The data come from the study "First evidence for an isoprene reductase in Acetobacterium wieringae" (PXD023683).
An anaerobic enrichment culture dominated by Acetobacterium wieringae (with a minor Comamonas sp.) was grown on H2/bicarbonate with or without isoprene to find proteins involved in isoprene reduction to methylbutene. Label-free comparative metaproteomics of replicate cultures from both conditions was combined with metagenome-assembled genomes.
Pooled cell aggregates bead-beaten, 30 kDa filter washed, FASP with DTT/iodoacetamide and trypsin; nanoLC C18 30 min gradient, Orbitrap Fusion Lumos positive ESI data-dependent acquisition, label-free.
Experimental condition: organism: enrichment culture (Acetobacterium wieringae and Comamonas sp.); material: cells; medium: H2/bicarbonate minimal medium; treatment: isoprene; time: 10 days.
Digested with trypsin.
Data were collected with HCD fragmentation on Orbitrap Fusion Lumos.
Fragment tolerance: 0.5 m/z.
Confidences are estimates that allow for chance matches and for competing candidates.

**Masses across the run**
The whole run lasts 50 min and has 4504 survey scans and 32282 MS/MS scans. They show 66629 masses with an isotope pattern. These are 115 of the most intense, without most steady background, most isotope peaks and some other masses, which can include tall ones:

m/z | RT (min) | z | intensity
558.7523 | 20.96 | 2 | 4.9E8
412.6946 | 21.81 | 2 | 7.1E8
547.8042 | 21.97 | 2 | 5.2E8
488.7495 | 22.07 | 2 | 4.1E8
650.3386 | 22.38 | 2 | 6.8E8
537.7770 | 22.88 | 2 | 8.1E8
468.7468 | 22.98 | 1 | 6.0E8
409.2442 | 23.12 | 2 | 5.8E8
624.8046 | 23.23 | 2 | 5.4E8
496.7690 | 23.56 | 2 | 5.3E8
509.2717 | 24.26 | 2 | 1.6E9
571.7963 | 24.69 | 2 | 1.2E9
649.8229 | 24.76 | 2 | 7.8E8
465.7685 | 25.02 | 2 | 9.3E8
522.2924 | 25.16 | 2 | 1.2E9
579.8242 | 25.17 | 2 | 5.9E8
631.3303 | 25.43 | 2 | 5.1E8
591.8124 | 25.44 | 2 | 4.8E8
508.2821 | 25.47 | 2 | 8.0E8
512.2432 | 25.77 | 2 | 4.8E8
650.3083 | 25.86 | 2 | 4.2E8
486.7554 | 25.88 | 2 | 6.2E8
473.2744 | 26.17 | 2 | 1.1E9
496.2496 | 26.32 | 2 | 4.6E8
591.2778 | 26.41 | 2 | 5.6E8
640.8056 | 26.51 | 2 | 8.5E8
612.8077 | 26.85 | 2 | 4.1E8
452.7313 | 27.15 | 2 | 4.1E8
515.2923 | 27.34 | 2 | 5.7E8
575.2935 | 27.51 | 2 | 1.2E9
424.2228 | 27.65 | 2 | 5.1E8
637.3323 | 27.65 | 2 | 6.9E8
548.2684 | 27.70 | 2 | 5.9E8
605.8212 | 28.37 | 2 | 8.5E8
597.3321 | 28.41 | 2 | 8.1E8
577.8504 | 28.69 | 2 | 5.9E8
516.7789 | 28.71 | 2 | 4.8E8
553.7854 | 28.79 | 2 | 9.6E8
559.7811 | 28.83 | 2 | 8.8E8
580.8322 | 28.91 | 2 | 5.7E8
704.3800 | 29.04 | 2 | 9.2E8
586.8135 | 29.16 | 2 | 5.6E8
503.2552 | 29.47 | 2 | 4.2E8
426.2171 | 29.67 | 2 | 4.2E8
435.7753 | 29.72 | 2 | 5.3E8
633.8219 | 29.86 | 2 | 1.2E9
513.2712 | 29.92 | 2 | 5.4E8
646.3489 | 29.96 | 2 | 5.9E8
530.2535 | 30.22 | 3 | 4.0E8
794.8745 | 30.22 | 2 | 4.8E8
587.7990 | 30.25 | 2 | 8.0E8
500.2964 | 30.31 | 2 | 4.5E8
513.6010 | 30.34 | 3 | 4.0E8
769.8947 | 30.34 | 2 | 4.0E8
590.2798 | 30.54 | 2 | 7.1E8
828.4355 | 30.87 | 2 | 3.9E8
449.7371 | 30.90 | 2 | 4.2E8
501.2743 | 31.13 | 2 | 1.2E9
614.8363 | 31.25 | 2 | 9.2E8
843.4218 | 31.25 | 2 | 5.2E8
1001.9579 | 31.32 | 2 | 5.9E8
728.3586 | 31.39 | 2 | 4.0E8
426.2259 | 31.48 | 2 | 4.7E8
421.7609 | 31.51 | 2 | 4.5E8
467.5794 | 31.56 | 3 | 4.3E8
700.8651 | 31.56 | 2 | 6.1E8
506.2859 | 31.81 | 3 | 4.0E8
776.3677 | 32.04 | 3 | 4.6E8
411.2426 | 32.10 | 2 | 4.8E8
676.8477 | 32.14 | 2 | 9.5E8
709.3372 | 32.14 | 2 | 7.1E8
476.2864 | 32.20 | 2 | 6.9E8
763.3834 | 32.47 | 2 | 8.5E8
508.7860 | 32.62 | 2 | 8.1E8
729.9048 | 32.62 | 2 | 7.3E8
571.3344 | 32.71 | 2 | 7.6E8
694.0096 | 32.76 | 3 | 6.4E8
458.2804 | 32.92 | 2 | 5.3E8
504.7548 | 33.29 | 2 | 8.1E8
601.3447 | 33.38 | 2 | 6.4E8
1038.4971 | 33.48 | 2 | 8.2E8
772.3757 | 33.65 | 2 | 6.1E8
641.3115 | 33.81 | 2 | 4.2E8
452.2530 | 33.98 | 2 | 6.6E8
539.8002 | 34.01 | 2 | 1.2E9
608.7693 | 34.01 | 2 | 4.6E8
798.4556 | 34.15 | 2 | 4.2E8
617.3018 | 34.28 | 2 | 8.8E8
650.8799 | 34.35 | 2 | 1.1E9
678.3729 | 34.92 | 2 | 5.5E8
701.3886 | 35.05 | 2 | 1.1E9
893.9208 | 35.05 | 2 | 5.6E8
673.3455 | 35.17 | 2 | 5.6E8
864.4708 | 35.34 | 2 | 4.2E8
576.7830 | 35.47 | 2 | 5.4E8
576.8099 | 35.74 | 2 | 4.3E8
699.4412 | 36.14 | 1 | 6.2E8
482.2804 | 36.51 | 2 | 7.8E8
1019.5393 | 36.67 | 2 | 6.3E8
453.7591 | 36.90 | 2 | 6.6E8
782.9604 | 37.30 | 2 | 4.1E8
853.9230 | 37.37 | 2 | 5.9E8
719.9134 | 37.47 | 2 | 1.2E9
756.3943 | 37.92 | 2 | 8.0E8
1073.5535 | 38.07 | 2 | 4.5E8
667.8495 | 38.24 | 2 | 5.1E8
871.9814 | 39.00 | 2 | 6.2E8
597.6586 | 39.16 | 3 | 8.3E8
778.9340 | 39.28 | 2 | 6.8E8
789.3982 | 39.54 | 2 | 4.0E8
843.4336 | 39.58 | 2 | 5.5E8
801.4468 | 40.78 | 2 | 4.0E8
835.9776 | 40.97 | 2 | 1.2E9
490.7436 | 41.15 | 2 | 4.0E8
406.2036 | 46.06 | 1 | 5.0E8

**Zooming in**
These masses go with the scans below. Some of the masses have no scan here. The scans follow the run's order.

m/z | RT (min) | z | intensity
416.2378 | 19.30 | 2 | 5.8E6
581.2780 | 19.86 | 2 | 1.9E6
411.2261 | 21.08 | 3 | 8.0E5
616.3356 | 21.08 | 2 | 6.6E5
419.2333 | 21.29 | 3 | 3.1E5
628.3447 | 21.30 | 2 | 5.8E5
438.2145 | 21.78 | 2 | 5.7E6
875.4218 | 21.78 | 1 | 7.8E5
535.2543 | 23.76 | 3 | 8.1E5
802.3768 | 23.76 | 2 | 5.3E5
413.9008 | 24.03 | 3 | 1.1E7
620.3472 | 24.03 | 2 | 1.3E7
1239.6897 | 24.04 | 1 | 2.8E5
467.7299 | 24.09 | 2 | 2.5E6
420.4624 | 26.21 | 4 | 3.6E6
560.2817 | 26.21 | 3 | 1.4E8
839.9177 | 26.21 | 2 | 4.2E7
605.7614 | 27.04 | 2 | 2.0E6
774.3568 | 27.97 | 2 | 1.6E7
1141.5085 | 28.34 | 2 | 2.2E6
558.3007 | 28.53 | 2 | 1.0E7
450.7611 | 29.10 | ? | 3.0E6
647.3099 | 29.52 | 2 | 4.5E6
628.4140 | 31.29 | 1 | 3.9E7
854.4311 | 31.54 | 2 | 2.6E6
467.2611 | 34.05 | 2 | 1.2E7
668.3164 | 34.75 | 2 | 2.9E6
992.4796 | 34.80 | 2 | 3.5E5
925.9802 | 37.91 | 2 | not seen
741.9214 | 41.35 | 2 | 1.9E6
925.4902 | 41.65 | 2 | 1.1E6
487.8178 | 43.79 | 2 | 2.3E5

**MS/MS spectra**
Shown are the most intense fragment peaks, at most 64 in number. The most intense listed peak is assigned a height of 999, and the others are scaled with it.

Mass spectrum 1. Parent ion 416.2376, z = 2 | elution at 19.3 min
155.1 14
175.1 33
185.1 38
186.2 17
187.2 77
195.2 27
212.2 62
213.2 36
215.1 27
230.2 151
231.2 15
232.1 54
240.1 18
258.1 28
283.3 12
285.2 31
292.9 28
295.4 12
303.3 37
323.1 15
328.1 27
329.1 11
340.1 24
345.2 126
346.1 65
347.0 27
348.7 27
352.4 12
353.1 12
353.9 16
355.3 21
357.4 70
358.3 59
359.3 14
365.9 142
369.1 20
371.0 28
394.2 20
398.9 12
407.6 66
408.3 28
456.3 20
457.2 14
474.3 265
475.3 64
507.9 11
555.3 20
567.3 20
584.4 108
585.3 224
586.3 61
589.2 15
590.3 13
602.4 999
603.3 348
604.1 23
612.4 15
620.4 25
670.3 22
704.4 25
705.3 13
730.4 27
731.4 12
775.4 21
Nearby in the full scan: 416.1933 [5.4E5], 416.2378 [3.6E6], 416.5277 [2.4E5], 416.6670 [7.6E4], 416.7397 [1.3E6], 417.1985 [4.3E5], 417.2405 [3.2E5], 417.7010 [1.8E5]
Fragment ions: y1 at 175.1, y2 at 232.1, y3 at 345.2, y4 at 474.3, y5 at 602.4, y6 at 730.4, y6++ at 365.9, b2 at 230.2, b3 at 358.3, y2-NH3 at 215.1, y5-H2O at 584.4, y5-NH3 at 585.3, b2-H2O at 212.2, b3-H2O at 340.1, b3 iso1 at 359.3, y4 iso1 at 475.3, y5-NH3 iso1 at 586.3, y5 iso1 at 603.3, y6 iso1 at 731.4
Candidate: TKQEIGR
Match probability: 0.99

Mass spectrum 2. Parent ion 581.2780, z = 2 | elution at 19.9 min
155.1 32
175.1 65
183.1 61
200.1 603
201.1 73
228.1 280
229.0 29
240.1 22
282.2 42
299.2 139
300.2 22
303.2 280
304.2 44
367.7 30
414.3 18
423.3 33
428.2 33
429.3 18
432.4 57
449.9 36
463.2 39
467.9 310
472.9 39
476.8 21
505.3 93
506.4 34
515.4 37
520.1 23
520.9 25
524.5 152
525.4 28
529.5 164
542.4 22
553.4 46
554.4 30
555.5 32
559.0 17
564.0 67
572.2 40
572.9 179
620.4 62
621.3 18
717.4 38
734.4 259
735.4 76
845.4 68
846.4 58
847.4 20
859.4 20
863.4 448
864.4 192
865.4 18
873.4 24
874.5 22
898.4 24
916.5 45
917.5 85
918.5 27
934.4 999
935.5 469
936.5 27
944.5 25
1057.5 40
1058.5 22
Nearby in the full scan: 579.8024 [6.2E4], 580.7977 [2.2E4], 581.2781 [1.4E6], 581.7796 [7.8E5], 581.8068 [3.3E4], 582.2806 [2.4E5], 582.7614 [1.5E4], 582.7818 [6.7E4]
Fragment ions: y1 at 175.1, y2 at 303.2, y4 at 505.3, y5 at 620.4, y6 at 734.4, y6++ at 367.7, y7 at 863.4, y7++ at 432.4, y8 at 934.4, y8++ at 467.9, y9++ at 524.5, b2 at 228.1, b3 at 299.2, b4 at 428.2, b5 at 542.4, b8 at 859.4, y6-NH3 at 717.4, y7-H2O at 845.4, y8-H2O at 916.5, y8-NH3 at 917.5, b3-NH3 at 282.2, a2 at 200.1, y4 iso1 at 506.4, y5 iso1 at 621.3, y6 iso1 at 735.4, y7 iso1 at 864.4, y8-NH3 iso1 at 918.5, y8 iso1 at 935.5
Candidate: NLAENDSDKR
Match probability: 0.99

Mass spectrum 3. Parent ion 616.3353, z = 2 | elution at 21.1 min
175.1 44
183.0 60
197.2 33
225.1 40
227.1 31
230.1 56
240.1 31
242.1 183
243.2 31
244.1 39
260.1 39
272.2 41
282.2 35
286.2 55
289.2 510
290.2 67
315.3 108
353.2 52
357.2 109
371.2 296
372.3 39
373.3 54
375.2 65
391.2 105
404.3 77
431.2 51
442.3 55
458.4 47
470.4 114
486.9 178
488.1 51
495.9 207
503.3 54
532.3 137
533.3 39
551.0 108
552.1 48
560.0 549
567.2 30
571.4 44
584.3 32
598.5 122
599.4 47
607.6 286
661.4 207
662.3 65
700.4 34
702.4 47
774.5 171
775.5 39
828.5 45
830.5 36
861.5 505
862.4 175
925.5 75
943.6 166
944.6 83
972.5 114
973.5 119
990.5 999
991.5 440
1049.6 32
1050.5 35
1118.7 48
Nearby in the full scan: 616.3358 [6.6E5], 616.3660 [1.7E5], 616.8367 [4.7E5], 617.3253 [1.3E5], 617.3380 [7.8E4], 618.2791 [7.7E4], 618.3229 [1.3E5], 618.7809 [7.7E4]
Fragment ions: y1 at 175.1, y2 at 289.2, y3 at 404.3, y4 at 532.3, y5 at 661.4, y6 at 774.5, y7 at 861.5, y8 at 990.5, y8++ at 495.9, y9 at 1118.7, y9++ at 560.0, b2 at 242.1, b3 at 371.2, b4 at 458.4, b5 at 571.4, b6 at 700.4, b7 at 828.5, b8 at 943.6, y2-NH3 at 272.2, y8-H2O at 972.5, y8-NH3 at 973.5, y8-H2O++ at 486.9, y9-H2O++ at 551.0, b3-H2O at 353.2, b8-H2O at 925.5, parent-H2O++ at 607.6, b3 iso1 at 372.3, y4 iso1 at 533.3, y5 iso1 at 662.3, y6 iso1 at 775.5, y7 iso1 at 862.4, b8 iso1 at 944.6, y8 iso1 at 991.5
Candidate: LKESLEKDNR
Match probability: 0.99

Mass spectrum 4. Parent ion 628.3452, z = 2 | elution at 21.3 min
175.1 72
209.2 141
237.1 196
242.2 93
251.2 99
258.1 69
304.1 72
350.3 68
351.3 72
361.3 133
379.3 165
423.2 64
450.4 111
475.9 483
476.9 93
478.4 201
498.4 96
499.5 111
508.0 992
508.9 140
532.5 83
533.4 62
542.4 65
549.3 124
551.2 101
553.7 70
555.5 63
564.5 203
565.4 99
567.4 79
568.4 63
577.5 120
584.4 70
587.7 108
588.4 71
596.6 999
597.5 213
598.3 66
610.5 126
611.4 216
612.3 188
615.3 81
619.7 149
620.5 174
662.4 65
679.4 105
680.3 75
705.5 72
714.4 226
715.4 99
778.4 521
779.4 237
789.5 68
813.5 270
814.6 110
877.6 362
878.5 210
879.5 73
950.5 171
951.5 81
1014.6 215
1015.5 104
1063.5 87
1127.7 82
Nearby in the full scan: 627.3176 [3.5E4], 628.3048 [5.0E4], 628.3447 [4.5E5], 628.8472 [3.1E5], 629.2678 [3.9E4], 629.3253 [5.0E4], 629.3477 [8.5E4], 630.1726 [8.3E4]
Fragment ions: y3 at 423.2, y4 at 551.2, y5 at 679.4, y6 at 778.4, y7 at 877.6, y8 at 1014.6, y8++ at 508.0, y9 at 1127.7, y9++ at 564.5, b2 at 242.2, b3 at 379.3, b4 at 478.4, b5 at 577.5, b6 at 705.5, y2-H2O at 258.1, y5-NH3 at 662.4, b3-H2O at 361.3, a3 at 351.3, a4 at 450.4, parent-H2O++ at 619.7, y6 iso1 at 779.4, y7 iso1 at 878.5, y8 iso1 at 1015.5
Candidate: KLHVVQQM[Oxidation]EK
Match probability: 0.99

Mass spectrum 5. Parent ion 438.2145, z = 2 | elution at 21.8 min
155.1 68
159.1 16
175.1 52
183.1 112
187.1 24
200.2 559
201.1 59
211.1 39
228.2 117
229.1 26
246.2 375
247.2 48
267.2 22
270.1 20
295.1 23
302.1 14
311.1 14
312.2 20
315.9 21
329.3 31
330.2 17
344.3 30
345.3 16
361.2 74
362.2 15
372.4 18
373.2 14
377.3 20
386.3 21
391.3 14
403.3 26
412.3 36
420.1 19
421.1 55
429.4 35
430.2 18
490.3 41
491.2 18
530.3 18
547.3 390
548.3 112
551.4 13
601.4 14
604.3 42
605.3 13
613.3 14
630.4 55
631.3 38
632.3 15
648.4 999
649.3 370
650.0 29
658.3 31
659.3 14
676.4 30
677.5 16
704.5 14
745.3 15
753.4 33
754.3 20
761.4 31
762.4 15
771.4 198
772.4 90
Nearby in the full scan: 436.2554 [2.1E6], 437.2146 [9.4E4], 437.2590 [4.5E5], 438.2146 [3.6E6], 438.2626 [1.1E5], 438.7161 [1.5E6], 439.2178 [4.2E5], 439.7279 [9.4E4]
Fragment ions: y1 at 175.1, y2 at 246.2, y3 at 361.2, y4 at 490.3, y5 at 547.3, y6 at 648.4, y7 at 761.4, b2 at 228.2, b3 at 329.3, b4 at 386.3, b2-NH3 at 211.1, b3-NH3 at 312.2, a2 at 200.2, parent-H2O++ at 429.4, y3 iso1 at 362.2, y4 iso1 at 491.2, y5 iso1 at 548.3, y6 iso1 at 649.3, y7 iso1 at 762.4
Candidate: NLTGEDAR
Match probability: 0.99

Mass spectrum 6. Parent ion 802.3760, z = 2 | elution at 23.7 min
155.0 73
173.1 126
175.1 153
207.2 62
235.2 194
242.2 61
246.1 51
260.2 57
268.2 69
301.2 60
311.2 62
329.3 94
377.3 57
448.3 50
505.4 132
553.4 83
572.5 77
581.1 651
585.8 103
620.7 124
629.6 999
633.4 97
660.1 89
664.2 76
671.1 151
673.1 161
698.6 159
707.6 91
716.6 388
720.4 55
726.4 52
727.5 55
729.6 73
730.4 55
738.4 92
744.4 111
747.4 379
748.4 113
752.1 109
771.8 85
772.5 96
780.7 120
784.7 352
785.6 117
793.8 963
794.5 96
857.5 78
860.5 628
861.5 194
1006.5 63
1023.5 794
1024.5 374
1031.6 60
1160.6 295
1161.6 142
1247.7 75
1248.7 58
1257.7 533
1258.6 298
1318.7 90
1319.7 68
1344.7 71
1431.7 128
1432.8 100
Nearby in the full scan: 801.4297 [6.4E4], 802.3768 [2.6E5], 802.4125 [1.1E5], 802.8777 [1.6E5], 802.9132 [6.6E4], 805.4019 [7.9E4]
Fragment ions: y1 at 175.1, y3 at 377.3, y4 at 448.3, y5 at 505.4, y6 at 633.4, y7 at 747.4, y8 at 860.5, y9 at 1023.5, y10 at 1160.6, y10++ at 581.1, y11 at 1257.7, y11++ at 629.6, y12 at 1344.7, y12++ at 673.1, y13 at 1431.7, y13++ at 716.6, y14++ at 752.1, b2 at 173.1, b3 at 260.2, b7 at 744.4, b8 at 857.5, y9-NH3 at 1006.5, y13-H2O++ at 707.6, b2-H2O at 155.0, b3-H2O at 242.2, b4-H2O at 329.3, b7-H2O at 726.4, a6 at 553.4, parent-H2O++ at 793.8, y7 iso1 at 748.4, y8 iso1 at 861.5, y9 iso1 at 1024.5, y10 iso1 at 1161.6, y11 iso1 at 1258.6, y13 iso1 at 1432.8
Candidate: TASSPHYLNQGASDR
Match probability: 0.99

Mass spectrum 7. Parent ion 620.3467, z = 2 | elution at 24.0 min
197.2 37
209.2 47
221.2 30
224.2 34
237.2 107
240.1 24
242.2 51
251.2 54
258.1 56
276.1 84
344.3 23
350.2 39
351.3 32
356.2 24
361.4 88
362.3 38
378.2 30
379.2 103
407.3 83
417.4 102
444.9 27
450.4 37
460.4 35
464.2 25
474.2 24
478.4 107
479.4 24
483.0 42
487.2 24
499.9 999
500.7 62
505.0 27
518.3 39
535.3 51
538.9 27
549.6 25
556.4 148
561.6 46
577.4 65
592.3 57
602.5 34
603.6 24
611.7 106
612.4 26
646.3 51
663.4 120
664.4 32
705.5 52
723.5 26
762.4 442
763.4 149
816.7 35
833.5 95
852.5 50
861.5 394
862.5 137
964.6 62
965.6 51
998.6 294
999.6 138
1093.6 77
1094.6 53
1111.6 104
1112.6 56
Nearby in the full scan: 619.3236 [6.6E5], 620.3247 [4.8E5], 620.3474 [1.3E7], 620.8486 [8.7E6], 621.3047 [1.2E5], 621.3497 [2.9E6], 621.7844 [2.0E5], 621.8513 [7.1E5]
Compared with scan 4, the neutral mass is about 16.00 Da lighter. Shared peaks include scan 4's b2, b3, b4, b5 and b6. Shifted by that mass: scan 4's y3 to 407.3, y4 to 535.3, y5 to 663.4, y6 to 762.4, y7 to 861.5.
Fragment ions: y2 at 276.1, y3 at 407.3, y4 at 535.3, y5 at 663.4, y6 at 762.4, y7 at 861.5, y8 at 998.6, y8++ at 499.9, y9 at 1111.6, y9++ at 556.4, b2 at 242.2, b3 at 379.2, b4 at 478.4, b5 at 577.4, b6 at 705.5, b7 at 833.5, b7++ at 417.4, b8 at 964.6, y2-H2O at 258.1, y4-NH3 at 518.3, y5-NH3 at 646.3, b2-H2O at 224.2, b3-H2O at 361.4, b4-H2O at 460.4, a4 at 450.4, parent-H2O++ at 611.7, b4 iso1 at 479.4, y5 iso1 at 664.4, y6 iso1 at 763.4, y7 iso1 at 862.5, y8 iso1 at 999.6, y9 iso1 at 1112.6
Candidate: KLHVVQQMEK
Match probability: 0.99

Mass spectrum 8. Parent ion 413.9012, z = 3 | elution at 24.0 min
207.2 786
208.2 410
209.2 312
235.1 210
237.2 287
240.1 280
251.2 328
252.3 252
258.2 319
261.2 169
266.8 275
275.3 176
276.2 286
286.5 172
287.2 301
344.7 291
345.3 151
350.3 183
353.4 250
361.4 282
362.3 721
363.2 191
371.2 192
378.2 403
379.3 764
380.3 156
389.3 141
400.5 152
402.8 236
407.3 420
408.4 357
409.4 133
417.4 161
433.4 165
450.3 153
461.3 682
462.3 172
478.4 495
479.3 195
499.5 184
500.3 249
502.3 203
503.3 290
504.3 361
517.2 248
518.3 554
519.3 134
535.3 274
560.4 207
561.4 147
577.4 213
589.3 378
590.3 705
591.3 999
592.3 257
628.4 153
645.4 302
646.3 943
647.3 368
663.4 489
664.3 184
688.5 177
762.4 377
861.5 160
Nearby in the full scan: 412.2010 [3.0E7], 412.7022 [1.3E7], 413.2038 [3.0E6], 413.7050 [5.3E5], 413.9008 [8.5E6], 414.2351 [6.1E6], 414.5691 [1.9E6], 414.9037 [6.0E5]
The same neutral mass as scan 7, at another charge and at about the same time. The peaks in common include scan 7's b5, b7++, y2, y3, y4, y5, y6 and y7.
Fragment ions: y2 at 276.2, y3 at 407.3, y4 at 535.3, y5 at 663.4, y6 at 762.4, y7 at 861.5, b3 at 379.3, b4 at 478.4, b5 at 577.4, b6++ at 353.4, b7++ at 417.4, y3-H2O at 389.3, b3-NH3 at 362.3, b4-NH3 at 461.3, a4 at 450.3, b3-NH3 iso1 at 363.2, b3 iso1 at 380.3, b4-NH3 iso1 at 462.3, b4 iso1 at 479.3, y5 iso1 at 664.3
Candidate: KLHVVQQMEK
Match probability: 0.99

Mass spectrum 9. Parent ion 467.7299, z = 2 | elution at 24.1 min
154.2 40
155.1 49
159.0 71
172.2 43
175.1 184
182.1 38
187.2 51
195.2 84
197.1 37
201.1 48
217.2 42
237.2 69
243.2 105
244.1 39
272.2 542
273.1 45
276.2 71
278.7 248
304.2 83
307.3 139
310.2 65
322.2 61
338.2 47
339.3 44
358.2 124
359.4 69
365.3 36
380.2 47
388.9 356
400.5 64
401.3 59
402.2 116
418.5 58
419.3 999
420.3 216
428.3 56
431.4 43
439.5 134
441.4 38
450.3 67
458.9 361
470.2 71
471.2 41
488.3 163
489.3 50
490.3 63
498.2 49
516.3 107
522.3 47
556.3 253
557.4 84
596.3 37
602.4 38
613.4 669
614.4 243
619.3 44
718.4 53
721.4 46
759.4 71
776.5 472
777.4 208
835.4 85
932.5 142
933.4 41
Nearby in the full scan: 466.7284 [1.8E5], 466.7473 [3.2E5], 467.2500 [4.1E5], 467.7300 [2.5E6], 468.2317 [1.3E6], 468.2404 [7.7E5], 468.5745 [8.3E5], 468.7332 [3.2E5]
Fragment ions: y1 at 175.1, y3 at 419.3, y4 at 556.3, y4++ at 278.7, y5 at 613.4, y6 at 776.5, y6++ at 388.9, y7++ at 439.5, b5 at 516.3, y3-NH3 at 402.2, y6-NH3 at 759.4, b3-H2O at 304.2, b5-H2O at 498.2, a5 at 488.3, y5++ or b6++ at 307.3, parent-H2O++ at 458.9, y3 iso1 at 420.3, y4 iso1 at 557.4, y5 iso1 at 614.4, y6 iso1 at 777.4
Candidate: GTYGHPFR
Match probability: 0.99

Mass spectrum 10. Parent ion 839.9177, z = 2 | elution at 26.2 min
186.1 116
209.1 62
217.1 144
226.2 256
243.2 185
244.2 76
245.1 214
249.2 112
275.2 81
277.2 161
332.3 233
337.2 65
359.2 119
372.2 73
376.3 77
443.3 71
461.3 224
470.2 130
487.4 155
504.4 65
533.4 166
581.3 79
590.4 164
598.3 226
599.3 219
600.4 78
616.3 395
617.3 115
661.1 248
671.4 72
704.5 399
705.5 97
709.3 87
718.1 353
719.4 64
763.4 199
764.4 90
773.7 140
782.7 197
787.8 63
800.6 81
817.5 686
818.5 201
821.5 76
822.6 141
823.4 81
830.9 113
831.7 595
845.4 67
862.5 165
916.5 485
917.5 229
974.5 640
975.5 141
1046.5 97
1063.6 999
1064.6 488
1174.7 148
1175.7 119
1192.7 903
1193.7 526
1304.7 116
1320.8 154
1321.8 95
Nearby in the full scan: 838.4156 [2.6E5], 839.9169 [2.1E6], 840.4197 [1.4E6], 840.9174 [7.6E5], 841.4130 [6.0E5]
Fragment ions: y2 at 275.2, y3 at 332.3, y4 at 461.3, y5 at 590.4, y6 at 704.5, y7 at 817.5, y8 at 916.5, y9 at 1063.6, y10 at 1192.7, y11 at 1320.8, y11++ at 661.1, y12++ at 718.1, y13++ at 782.7, b2 at 245.1, b3 at 359.2, b4 at 487.4, b5 at 616.3, b6 at 763.4, b7 at 862.5, y4-H2O at 443.3, y10-H2O at 1174.7, b4-NH3 at 470.2, b5-H2O at 598.3, b7-NH3 at 845.4, a2 at 217.1, parent-H2O++ at 830.9, b5 iso1 at 617.3, y6 iso1 at 705.5, b6 iso1 at 764.4, y7 iso1 at 818.5, y8 iso1 at 917.5, y9 iso1 at 1064.6, y10 iso1 at 1193.7, y11 iso1 at 1321.8
Candidate: DENKEFVLNEEGKK
Match probability: 0.99

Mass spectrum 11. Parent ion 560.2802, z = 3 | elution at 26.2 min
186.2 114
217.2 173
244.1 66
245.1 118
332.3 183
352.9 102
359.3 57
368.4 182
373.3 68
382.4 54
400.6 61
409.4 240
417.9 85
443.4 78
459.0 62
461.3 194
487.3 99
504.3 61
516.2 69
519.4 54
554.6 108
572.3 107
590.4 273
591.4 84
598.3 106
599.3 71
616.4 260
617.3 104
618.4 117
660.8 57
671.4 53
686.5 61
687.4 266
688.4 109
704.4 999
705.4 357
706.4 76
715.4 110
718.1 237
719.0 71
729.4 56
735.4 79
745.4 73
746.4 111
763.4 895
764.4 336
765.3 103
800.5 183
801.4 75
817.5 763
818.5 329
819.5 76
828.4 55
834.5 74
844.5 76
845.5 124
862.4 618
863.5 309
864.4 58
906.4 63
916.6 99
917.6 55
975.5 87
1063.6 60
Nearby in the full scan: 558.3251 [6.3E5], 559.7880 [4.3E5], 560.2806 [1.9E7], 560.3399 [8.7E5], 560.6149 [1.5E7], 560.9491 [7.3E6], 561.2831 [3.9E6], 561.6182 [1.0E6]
The same neutral mass as scan 10, at another charge and at about the same time. The peaks in common include that scan's y4, y5, y6, y7, y8, y9, y11++ and y12++.
Fragment ions: y3 at 332.3, y4 at 461.3, y5 at 590.4, y6 at 704.4, y6++ at 352.9, y7 at 817.5, y7++ at 409.4, y8 at 916.6, y8++ at 459.0, y9 at 1063.6, y11++ at 660.8, y12++ at 718.1, b2 at 245.1, b3 at 359.3, b4 at 487.3, b4++ at 244.1, b5 at 616.4, b6 at 763.4, b6++ at 382.4, b7 at 862.4, b8 at 975.5, y4-H2O at 443.4, y5-H2O at 572.3, y6-H2O at 686.5, y6-NH3 at 687.4, y7-NH3 at 800.5, b5-H2O at 598.3, b6-H2O at 745.4, b6-NH3 at 746.4, b7-H2O at 844.5, b7-NH3 at 845.5, a2 at 217.2, a6 at 735.4, parent-H2O+++ at 554.6, y5 iso1 at 591.4, b5 iso1 at 617.3, y6-NH3 iso1 at 688.4, y6 iso1 at 705.4, b6 iso1 at 764.4, y7-NH3 iso1 at 801.4, y7 iso1 at 818.5, b7 iso1 at 863.5, y8 iso1 at 917.6
Candidate: DENKEFVLNEEGKK
Match probability: 0.99

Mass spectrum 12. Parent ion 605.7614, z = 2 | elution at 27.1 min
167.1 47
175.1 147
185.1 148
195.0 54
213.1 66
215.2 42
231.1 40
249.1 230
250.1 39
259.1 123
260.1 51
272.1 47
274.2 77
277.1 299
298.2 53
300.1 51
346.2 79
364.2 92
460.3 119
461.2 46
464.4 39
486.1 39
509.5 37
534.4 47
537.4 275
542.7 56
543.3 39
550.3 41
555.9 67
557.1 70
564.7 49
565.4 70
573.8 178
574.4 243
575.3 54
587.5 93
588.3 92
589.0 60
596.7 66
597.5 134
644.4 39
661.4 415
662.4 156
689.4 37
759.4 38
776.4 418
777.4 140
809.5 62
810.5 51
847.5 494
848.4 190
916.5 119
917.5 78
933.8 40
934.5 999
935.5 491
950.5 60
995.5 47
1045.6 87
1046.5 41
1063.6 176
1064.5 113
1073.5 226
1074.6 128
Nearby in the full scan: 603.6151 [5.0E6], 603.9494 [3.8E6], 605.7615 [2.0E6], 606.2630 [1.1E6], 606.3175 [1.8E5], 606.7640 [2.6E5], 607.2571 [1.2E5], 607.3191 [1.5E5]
Fragment ions: y1 at 175.1, y2 at 274.2, y3 at 460.3, y4 at 574.4, y5 at 661.4, y6 at 776.4, y7 at 847.5, y8 at 934.5, y9 at 1063.6, b2 at 277.1, b3 at 364.2, b5 at 550.3, y5-NH3 at 644.4, y6-NH3 at 759.4, y8-H2O at 916.5, y9-H2O at 1045.6, b2-H2O at 259.1, b3-H2O at 346.2, a2 at 249.1, y3 iso1 at 461.2, y4 iso1 at 575.3, y5 iso1 at 662.4, y6 iso1 at 777.4, y7 iso1 at 848.4, y8 iso1 at 935.5, y9 iso1 at 1064.5
Candidate: M[Oxidation]ESADSNWVR
Match probability: 0.99

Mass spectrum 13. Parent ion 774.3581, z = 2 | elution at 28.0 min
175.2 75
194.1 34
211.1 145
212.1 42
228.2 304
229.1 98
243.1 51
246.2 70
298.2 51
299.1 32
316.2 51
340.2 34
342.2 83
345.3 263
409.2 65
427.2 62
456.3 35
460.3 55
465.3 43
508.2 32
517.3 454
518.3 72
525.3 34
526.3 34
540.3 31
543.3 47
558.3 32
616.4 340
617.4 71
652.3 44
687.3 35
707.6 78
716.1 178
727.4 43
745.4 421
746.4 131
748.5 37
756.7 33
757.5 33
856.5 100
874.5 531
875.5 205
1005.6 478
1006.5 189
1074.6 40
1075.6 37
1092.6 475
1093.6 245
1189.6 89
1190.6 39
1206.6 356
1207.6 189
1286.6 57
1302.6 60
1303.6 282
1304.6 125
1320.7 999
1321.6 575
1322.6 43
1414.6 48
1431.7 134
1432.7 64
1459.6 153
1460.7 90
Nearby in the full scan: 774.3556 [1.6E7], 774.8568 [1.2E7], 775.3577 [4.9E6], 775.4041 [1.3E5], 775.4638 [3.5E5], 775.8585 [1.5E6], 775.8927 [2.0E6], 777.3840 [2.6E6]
Fragment ions: y1 at 175.2, y2 at 246.2, y3 at 345.3, y4 at 460.3, y5 at 517.3, y6 at 616.4, y7 at 745.4, y8 at 874.5, y9 at 1005.6, y10 at 1092.6, y11 at 1206.6, y12 at 1320.7, b2 at 228.2, b3 at 342.2, b4 at 456.3, b5 at 543.3, y7-H2O at 727.4, y8-H2O at 856.5, y10-H2O at 1074.6, y11-NH3 at 1189.6, y12-NH3 at 1303.6, y13-NH3 at 1431.7, y13-H2O++ at 716.1, b2-NH3 at 211.1, b5-H2O at 525.3, b5-NH3 at 526.3, y5 iso1 at 518.3, y6 iso1 at 617.4, y7 iso1 at 746.4, y8 iso1 at 875.5, y9 iso1 at 1006.5, y10 iso1 at 1093.6, y11-NH3 iso1 at 1190.6, y11 iso1 at 1207.6, y12-NH3 iso1 at 1304.6, y12 iso1 at 1321.6, y13-NH3 iso1 at 1432.7
Candidate: VQNNSMEEVGDVAR
Match probability: 0.99

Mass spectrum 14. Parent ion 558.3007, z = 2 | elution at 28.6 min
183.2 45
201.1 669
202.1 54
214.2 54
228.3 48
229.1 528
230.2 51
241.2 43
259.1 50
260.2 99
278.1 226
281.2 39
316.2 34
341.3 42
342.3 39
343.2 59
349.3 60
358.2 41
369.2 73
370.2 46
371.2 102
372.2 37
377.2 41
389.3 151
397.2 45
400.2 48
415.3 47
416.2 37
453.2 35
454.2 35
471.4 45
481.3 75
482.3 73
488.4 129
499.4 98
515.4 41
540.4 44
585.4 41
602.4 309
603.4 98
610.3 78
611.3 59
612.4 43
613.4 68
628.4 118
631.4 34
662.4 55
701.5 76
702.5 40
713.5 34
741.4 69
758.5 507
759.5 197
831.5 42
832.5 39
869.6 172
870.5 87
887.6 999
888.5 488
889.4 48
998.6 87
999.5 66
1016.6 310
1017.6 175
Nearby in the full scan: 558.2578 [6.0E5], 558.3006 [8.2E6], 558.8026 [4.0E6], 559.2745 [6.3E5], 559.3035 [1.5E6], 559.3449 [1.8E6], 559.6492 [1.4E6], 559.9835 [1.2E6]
Fragment ions: y2 at 260.2, y3 at 389.3, y4 at 488.4, y5 at 602.4, y6 at 701.5, y7 at 758.5, y8 at 887.6, y9 at 1016.6, b2 at 229.1, b3 at 358.2, b4 at 415.3, b6 at 628.4, y3-H2O at 371.2, y4-NH3 at 471.4, y5-NH3 at 585.4, y7-NH3 at 741.4, y8-H2O at 869.6, y9-H2O at 998.6, b4-H2O at 397.2, b6-H2O at 610.3, a2 at 201.1, y5 iso1 at 603.4, y6 iso1 at 702.5, y7 iso1 at 759.5, y8 iso1 at 888.5, y9 iso1 at 1017.6
Candidate: VEEGVNVEIK
Match probability: 0.99

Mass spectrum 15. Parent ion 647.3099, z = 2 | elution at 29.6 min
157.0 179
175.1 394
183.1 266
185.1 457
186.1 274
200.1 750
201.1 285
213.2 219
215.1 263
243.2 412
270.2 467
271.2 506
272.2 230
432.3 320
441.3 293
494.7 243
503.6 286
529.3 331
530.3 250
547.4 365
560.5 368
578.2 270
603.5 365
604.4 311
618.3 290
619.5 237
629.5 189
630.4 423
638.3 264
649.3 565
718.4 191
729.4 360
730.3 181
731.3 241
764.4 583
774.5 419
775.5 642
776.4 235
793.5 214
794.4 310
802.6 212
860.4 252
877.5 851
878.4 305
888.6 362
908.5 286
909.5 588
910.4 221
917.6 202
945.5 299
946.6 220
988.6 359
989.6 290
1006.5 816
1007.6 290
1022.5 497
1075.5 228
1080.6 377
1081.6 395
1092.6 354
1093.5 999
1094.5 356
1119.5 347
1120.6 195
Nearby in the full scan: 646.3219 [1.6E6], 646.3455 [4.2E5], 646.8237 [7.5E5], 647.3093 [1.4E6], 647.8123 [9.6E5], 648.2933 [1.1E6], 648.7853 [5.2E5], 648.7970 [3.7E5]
Fragment ions: y3 at 441.3, y4 at 578.2, y5 at 649.3, y6 at 764.4, y7 at 877.5, y8 at 1006.5, y9 at 1119.5, y9++ at 560.5, b2 at 175.1, b5 at 530.3, y7-NH3 at 860.4, b2-H2O at 157.0, b3-H2O at 270.2, parent-H2O++ at 638.3, y7 iso1 at 878.4, y8 iso1 at 1007.6, y9 iso1 at 1120.6
Candidate: SSLELDAHYMK
Match probability: 0.99

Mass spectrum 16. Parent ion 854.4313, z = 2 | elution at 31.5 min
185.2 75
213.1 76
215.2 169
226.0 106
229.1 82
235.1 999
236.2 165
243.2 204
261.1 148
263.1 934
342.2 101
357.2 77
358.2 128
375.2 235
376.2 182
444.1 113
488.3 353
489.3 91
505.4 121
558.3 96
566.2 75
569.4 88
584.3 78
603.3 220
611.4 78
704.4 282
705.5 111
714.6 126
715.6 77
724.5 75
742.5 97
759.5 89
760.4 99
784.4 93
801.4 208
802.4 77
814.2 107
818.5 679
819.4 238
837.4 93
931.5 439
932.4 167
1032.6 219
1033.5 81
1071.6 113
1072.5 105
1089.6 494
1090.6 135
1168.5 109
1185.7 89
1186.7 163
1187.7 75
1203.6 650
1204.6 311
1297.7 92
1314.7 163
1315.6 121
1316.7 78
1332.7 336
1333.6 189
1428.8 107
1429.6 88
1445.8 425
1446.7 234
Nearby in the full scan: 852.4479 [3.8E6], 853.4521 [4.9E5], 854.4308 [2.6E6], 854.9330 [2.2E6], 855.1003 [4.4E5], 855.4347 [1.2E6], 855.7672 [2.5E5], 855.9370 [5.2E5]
Fragment ions: y2 at 261.1, y3 at 375.2, y4 at 488.3, y5 at 603.3, y6 at 704.4, y7 at 818.5, y8 at 931.5, y9 at 1032.6, y10 at 1089.6, y11 at 1203.6, y12 at 1332.7, y13 at 1445.8, b2 at 263.1, b3 at 376.2, b4 at 505.4, y2-H2O at 243.2, y3-H2O at 357.2, y7-NH3 at 801.4, y10-H2O at 1071.6, y11-H2O at 1185.7, y12-H2O at 1314.7, y13-NH3 at 1428.8, b7-NH3 at 760.4, a2 at 235.1, y3-NH3 or b3-H2O at 358.2, y4 iso1 at 489.3, y6 iso1 at 705.5, y7-NH3 iso1 at 802.4, y7 iso1 at 819.4, y8 iso1 at 932.4, y9 iso1 at 1033.5, y10 iso1 at 1090.6, y11 iso1 at 1204.6, y12-H2O iso1 at 1315.6, y13-NH3 iso1 at 1429.6, y13 iso1 at 1446.7
Candidate: YVLENGTINTN[Deamidated]LNNK
Match probability: 0.95

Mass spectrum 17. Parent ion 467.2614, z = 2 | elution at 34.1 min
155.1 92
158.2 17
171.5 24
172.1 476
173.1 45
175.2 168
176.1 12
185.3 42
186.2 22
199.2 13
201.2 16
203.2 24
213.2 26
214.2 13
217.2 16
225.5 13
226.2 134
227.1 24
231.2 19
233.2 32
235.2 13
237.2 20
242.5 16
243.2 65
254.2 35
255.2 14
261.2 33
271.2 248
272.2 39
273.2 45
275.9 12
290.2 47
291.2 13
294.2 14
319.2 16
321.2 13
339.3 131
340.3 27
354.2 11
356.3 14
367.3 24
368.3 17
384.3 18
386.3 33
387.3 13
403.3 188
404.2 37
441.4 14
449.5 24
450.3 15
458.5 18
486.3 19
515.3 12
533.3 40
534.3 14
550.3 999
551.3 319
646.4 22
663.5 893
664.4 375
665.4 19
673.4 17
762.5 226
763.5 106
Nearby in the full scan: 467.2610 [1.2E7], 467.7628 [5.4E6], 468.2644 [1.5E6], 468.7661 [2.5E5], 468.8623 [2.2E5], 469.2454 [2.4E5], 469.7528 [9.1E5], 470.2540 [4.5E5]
Fragment ions: y1 at 175.2, y2 at 290.2, y3 at 403.3, y4 at 550.3, y5 at 663.5, y6 at 762.5, b2 at 172.1, b3 at 271.2, y2-NH3 at 273.2, y3-NH3 at 386.3, y4-NH3 at 533.3, y5-NH3 at 646.4, b2-NH3 at 155.1, b3-NH3 at 254.2, b4-NH3 at 367.3, a3 at 243.2, y3 iso1 at 404.2, y4-NH3 iso1 at 534.3, y4 iso1 at 551.3, y5 iso1 at 664.4, y6 iso1 at 763.5
Candidate: GNVLFLDR
Match probability: 0.99

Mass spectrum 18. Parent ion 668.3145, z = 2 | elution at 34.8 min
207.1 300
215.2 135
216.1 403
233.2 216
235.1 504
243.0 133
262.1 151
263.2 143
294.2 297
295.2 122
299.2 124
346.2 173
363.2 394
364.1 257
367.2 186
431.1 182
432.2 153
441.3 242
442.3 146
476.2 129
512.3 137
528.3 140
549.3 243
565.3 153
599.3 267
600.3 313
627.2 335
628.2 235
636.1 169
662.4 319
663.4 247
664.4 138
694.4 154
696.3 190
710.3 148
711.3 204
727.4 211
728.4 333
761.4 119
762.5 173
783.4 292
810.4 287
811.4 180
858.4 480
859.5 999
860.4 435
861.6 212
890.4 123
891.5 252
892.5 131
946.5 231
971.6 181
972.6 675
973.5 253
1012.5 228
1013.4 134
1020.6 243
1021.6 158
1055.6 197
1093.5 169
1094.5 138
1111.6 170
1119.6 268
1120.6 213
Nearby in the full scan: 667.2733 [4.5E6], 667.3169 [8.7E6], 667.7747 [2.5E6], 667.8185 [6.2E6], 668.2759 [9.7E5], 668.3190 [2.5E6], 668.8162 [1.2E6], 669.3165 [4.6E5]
Fragment ions: no assignments
Candidate: unidentified

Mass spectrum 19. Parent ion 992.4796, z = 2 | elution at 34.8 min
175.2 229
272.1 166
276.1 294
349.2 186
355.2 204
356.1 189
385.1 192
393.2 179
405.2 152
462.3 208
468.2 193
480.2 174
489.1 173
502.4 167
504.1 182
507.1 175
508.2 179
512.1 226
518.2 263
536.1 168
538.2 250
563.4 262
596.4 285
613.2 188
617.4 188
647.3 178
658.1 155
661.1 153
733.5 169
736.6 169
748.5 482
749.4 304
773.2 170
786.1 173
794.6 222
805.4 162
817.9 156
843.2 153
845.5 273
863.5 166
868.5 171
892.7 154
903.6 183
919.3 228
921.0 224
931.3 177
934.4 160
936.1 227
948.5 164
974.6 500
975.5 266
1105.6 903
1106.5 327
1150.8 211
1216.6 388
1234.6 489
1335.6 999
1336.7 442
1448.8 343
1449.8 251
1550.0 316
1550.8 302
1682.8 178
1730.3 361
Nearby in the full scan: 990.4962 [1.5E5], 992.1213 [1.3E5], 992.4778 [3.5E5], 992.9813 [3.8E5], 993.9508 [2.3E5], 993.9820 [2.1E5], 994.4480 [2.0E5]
Fragment ions: y1 at 175.2, y3 at 349.2, y4 at 462.3, y5 at 563.4, y7 at 748.5, y8 at 863.5, y10 at 1105.6, y11 at 1234.6, y12 at 1335.6, y13 at 1448.8, y14 at 1550.0, b3 at 272.1, y8-H2O at 845.5, b5-H2O at 518.2, b9-H2O at 974.6, a5 at 508.2, y7 iso1 at 749.4, y10 iso1 at 1106.5, y12 iso1 at 1336.7, y13 iso1 at 1449.8, y14 iso1 at 1550.8
Candidate: GDVYTITEIEDGQTLSSR
Match probability: 0.99

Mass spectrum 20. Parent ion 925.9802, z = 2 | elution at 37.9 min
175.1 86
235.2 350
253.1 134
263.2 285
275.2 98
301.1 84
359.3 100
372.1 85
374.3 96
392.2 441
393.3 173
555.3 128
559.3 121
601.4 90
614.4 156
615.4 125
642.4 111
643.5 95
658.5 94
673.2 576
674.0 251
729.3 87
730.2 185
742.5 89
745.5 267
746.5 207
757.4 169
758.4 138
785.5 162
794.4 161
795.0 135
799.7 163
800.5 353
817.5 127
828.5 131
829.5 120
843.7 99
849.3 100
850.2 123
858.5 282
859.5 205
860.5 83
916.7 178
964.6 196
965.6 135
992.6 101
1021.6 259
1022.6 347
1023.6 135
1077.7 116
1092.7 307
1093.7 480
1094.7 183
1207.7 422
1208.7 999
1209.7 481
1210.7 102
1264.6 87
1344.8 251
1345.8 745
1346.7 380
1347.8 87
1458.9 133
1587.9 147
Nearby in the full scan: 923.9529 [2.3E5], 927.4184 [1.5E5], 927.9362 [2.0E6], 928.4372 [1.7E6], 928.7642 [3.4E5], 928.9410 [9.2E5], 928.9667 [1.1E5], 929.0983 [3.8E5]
Fragment ions: y1 at 175.1, y3 at 393.3, y9 at 1022.6, y10 at 1093.7, y12++ at 674.0, b2 at 263.2, b3 at 392.2, b6 at 758.4, b7 at 829.5, b13 at 1458.9, b3-H2O at 374.3, b14-H2O at 1587.9, a2 at 235.2, y9 iso1 at 1023.6, y10 iso1 at 1094.7
Candidate: DFELRPASSADLRFAR
Match probability: 0.95

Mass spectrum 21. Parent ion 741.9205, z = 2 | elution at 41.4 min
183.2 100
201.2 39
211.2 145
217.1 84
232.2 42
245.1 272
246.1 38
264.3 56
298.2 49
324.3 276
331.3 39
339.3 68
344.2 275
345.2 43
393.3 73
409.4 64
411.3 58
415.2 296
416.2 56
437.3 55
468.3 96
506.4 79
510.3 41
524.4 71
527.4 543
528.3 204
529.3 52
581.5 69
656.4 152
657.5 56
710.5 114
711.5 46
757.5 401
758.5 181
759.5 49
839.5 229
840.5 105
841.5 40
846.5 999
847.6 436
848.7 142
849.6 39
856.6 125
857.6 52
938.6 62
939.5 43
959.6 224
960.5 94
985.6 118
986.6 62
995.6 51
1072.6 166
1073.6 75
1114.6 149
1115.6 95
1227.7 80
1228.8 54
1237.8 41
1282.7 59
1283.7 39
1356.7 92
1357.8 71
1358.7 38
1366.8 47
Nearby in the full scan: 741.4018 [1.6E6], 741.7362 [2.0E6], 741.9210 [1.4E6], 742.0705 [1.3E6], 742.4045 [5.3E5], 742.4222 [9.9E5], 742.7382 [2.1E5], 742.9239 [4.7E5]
Fragment ions: y2 at 232.2, y8 at 846.5, y9 at 959.6, y10 at 1072.6, y12 at 1282.7, b2 at 201.2, b3 at 298.2, b4 at 411.3, b5 at 524.4, b2-H2O at 183.2, b4-H2O at 393.3, b5-H2O at 506.4, y8 iso1 at 847.6, y9 iso1 at 960.5, y10 iso1 at 1073.6, y12 iso1 at 1283.7
Candidate: SLPLLIPMSEVAGR
Match probability: 0.80

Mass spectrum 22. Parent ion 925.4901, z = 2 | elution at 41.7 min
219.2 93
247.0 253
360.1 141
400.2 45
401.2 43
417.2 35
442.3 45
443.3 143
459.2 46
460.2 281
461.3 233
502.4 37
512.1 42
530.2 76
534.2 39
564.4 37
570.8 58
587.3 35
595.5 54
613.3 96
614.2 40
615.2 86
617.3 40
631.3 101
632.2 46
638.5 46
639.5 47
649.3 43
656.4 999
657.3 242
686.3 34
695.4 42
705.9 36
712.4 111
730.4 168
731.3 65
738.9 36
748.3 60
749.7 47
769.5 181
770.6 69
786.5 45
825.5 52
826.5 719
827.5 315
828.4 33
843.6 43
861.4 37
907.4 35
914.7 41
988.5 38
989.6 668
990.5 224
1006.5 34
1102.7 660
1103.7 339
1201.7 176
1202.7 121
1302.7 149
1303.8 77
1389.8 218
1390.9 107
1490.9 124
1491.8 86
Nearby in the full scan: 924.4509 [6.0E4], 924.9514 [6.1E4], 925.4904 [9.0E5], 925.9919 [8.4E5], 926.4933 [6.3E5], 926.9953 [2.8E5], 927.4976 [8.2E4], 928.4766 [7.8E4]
Fragment ions: y4 at 460.2, y6 at 656.4, y7 at 769.5, y8 at 826.5, y9 at 989.6, y10 at 1102.7, y11 at 1201.7, y12 at 1302.7, y13 at 1389.8, y13++ at 695.4, y14 at 1490.9, b2 at 247.0, b3 at 360.1, b4 at 461.3, b6 at 649.3, b7 at 748.3, b8 at 861.4, y4-H2O at 442.3, y6-H2O at 638.5, b5-H2O at 530.2, b6-H2O at 631.3, b7-H2O at 730.4, b8-H2O at 843.6, b9-H2O at 1006.5, a2 at 219.2, b4-H2O or y4-NH3 at 443.3, b6-H2O iso1 at 632.2, y6 iso1 at 657.3, b7-H2O iso1 at 731.3, y7 iso1 at 770.6, y8 iso1 at 827.5, y9 iso1 at 990.5, y10 iso1 at 1103.7, y11 iso1 at 1202.7, y12 iso1 at 1303.8, y14 iso1 at 1491.8
Candidate: DMLTSTVLYGIPVPTSR
Match probability: 0.99

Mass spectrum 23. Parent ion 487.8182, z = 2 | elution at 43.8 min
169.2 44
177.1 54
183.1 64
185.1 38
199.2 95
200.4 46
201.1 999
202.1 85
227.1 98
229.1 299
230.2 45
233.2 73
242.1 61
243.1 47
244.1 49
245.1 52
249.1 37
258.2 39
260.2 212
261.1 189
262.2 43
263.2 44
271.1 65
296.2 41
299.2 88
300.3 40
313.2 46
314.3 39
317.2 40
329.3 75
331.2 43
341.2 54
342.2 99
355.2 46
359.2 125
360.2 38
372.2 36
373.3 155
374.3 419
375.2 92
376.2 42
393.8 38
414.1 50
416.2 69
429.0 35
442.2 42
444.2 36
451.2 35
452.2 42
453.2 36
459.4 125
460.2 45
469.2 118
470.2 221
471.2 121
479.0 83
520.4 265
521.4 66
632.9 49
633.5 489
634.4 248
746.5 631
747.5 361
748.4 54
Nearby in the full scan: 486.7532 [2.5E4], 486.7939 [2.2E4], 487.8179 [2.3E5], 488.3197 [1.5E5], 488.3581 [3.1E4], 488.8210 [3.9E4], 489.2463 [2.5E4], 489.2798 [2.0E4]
Fragment ions: y2 at 260.2, y3 at 373.3, y4 at 520.4, y5 at 633.5, y6 at 746.5, b2 at 229.1, b3 at 342.2, y2-H2O at 242.1, y3-H2O at 355.2, a2 at 201.1, parent-H2O++ at 479.0, y4 iso1 at 521.4, y5 iso1 at 634.4, y6 iso1 at 747.5
Candidate: DLILFIIK
Match probability: 0.75

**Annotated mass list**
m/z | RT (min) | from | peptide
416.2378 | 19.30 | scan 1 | TKQEIGR
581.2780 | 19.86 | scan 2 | NLAENDSDKR
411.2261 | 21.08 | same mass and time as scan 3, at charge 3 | LKESLEKDNR
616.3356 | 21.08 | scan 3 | LKESLEKDNR
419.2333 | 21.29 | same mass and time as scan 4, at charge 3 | KLHVVQQM[Oxidation]EK
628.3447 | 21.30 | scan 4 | KLHVVQQM[Oxidation]EK
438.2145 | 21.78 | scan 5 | NLTGEDAR
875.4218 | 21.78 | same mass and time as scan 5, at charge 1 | NLTGEDAR
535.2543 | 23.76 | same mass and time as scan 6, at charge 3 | TASSPHYLNQGASDR
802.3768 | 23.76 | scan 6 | TASSPHYLNQGASDR
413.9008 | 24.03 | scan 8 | KLHVVQQMEK
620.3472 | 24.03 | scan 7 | KLHVVQQMEK
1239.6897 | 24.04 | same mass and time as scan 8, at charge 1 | KLHVVQQMEK
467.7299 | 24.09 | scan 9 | GTYGHPFR
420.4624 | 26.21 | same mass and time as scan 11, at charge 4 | DENKEFVLNEEGKK
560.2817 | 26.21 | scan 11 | DENKEFVLNEEGKK
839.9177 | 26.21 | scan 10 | DENKEFVLNEEGKK
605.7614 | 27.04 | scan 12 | M[Oxidation]ESADSNWVR
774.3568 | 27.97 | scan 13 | VQNNSMEEVGDVAR
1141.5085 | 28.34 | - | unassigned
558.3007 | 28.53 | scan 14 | VEEGVNVEIK
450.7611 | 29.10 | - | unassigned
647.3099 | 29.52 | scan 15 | SSLELDAHYMK
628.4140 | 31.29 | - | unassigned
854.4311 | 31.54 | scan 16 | YVLENGTINTN[Deamidated]LNNK
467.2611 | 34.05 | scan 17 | GNVLFLDR
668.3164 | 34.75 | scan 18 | unassigned
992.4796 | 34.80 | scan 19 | GDVYTITEIEDGQTLSSR
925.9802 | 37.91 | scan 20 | DFELRPASSADLRFAR
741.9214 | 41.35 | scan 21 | SLPLLIPMSEVAGR (uncertain)
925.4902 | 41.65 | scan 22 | DMLTSTVLYGIPVPTSR
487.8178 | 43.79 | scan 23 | DLILFIIK (uncertain)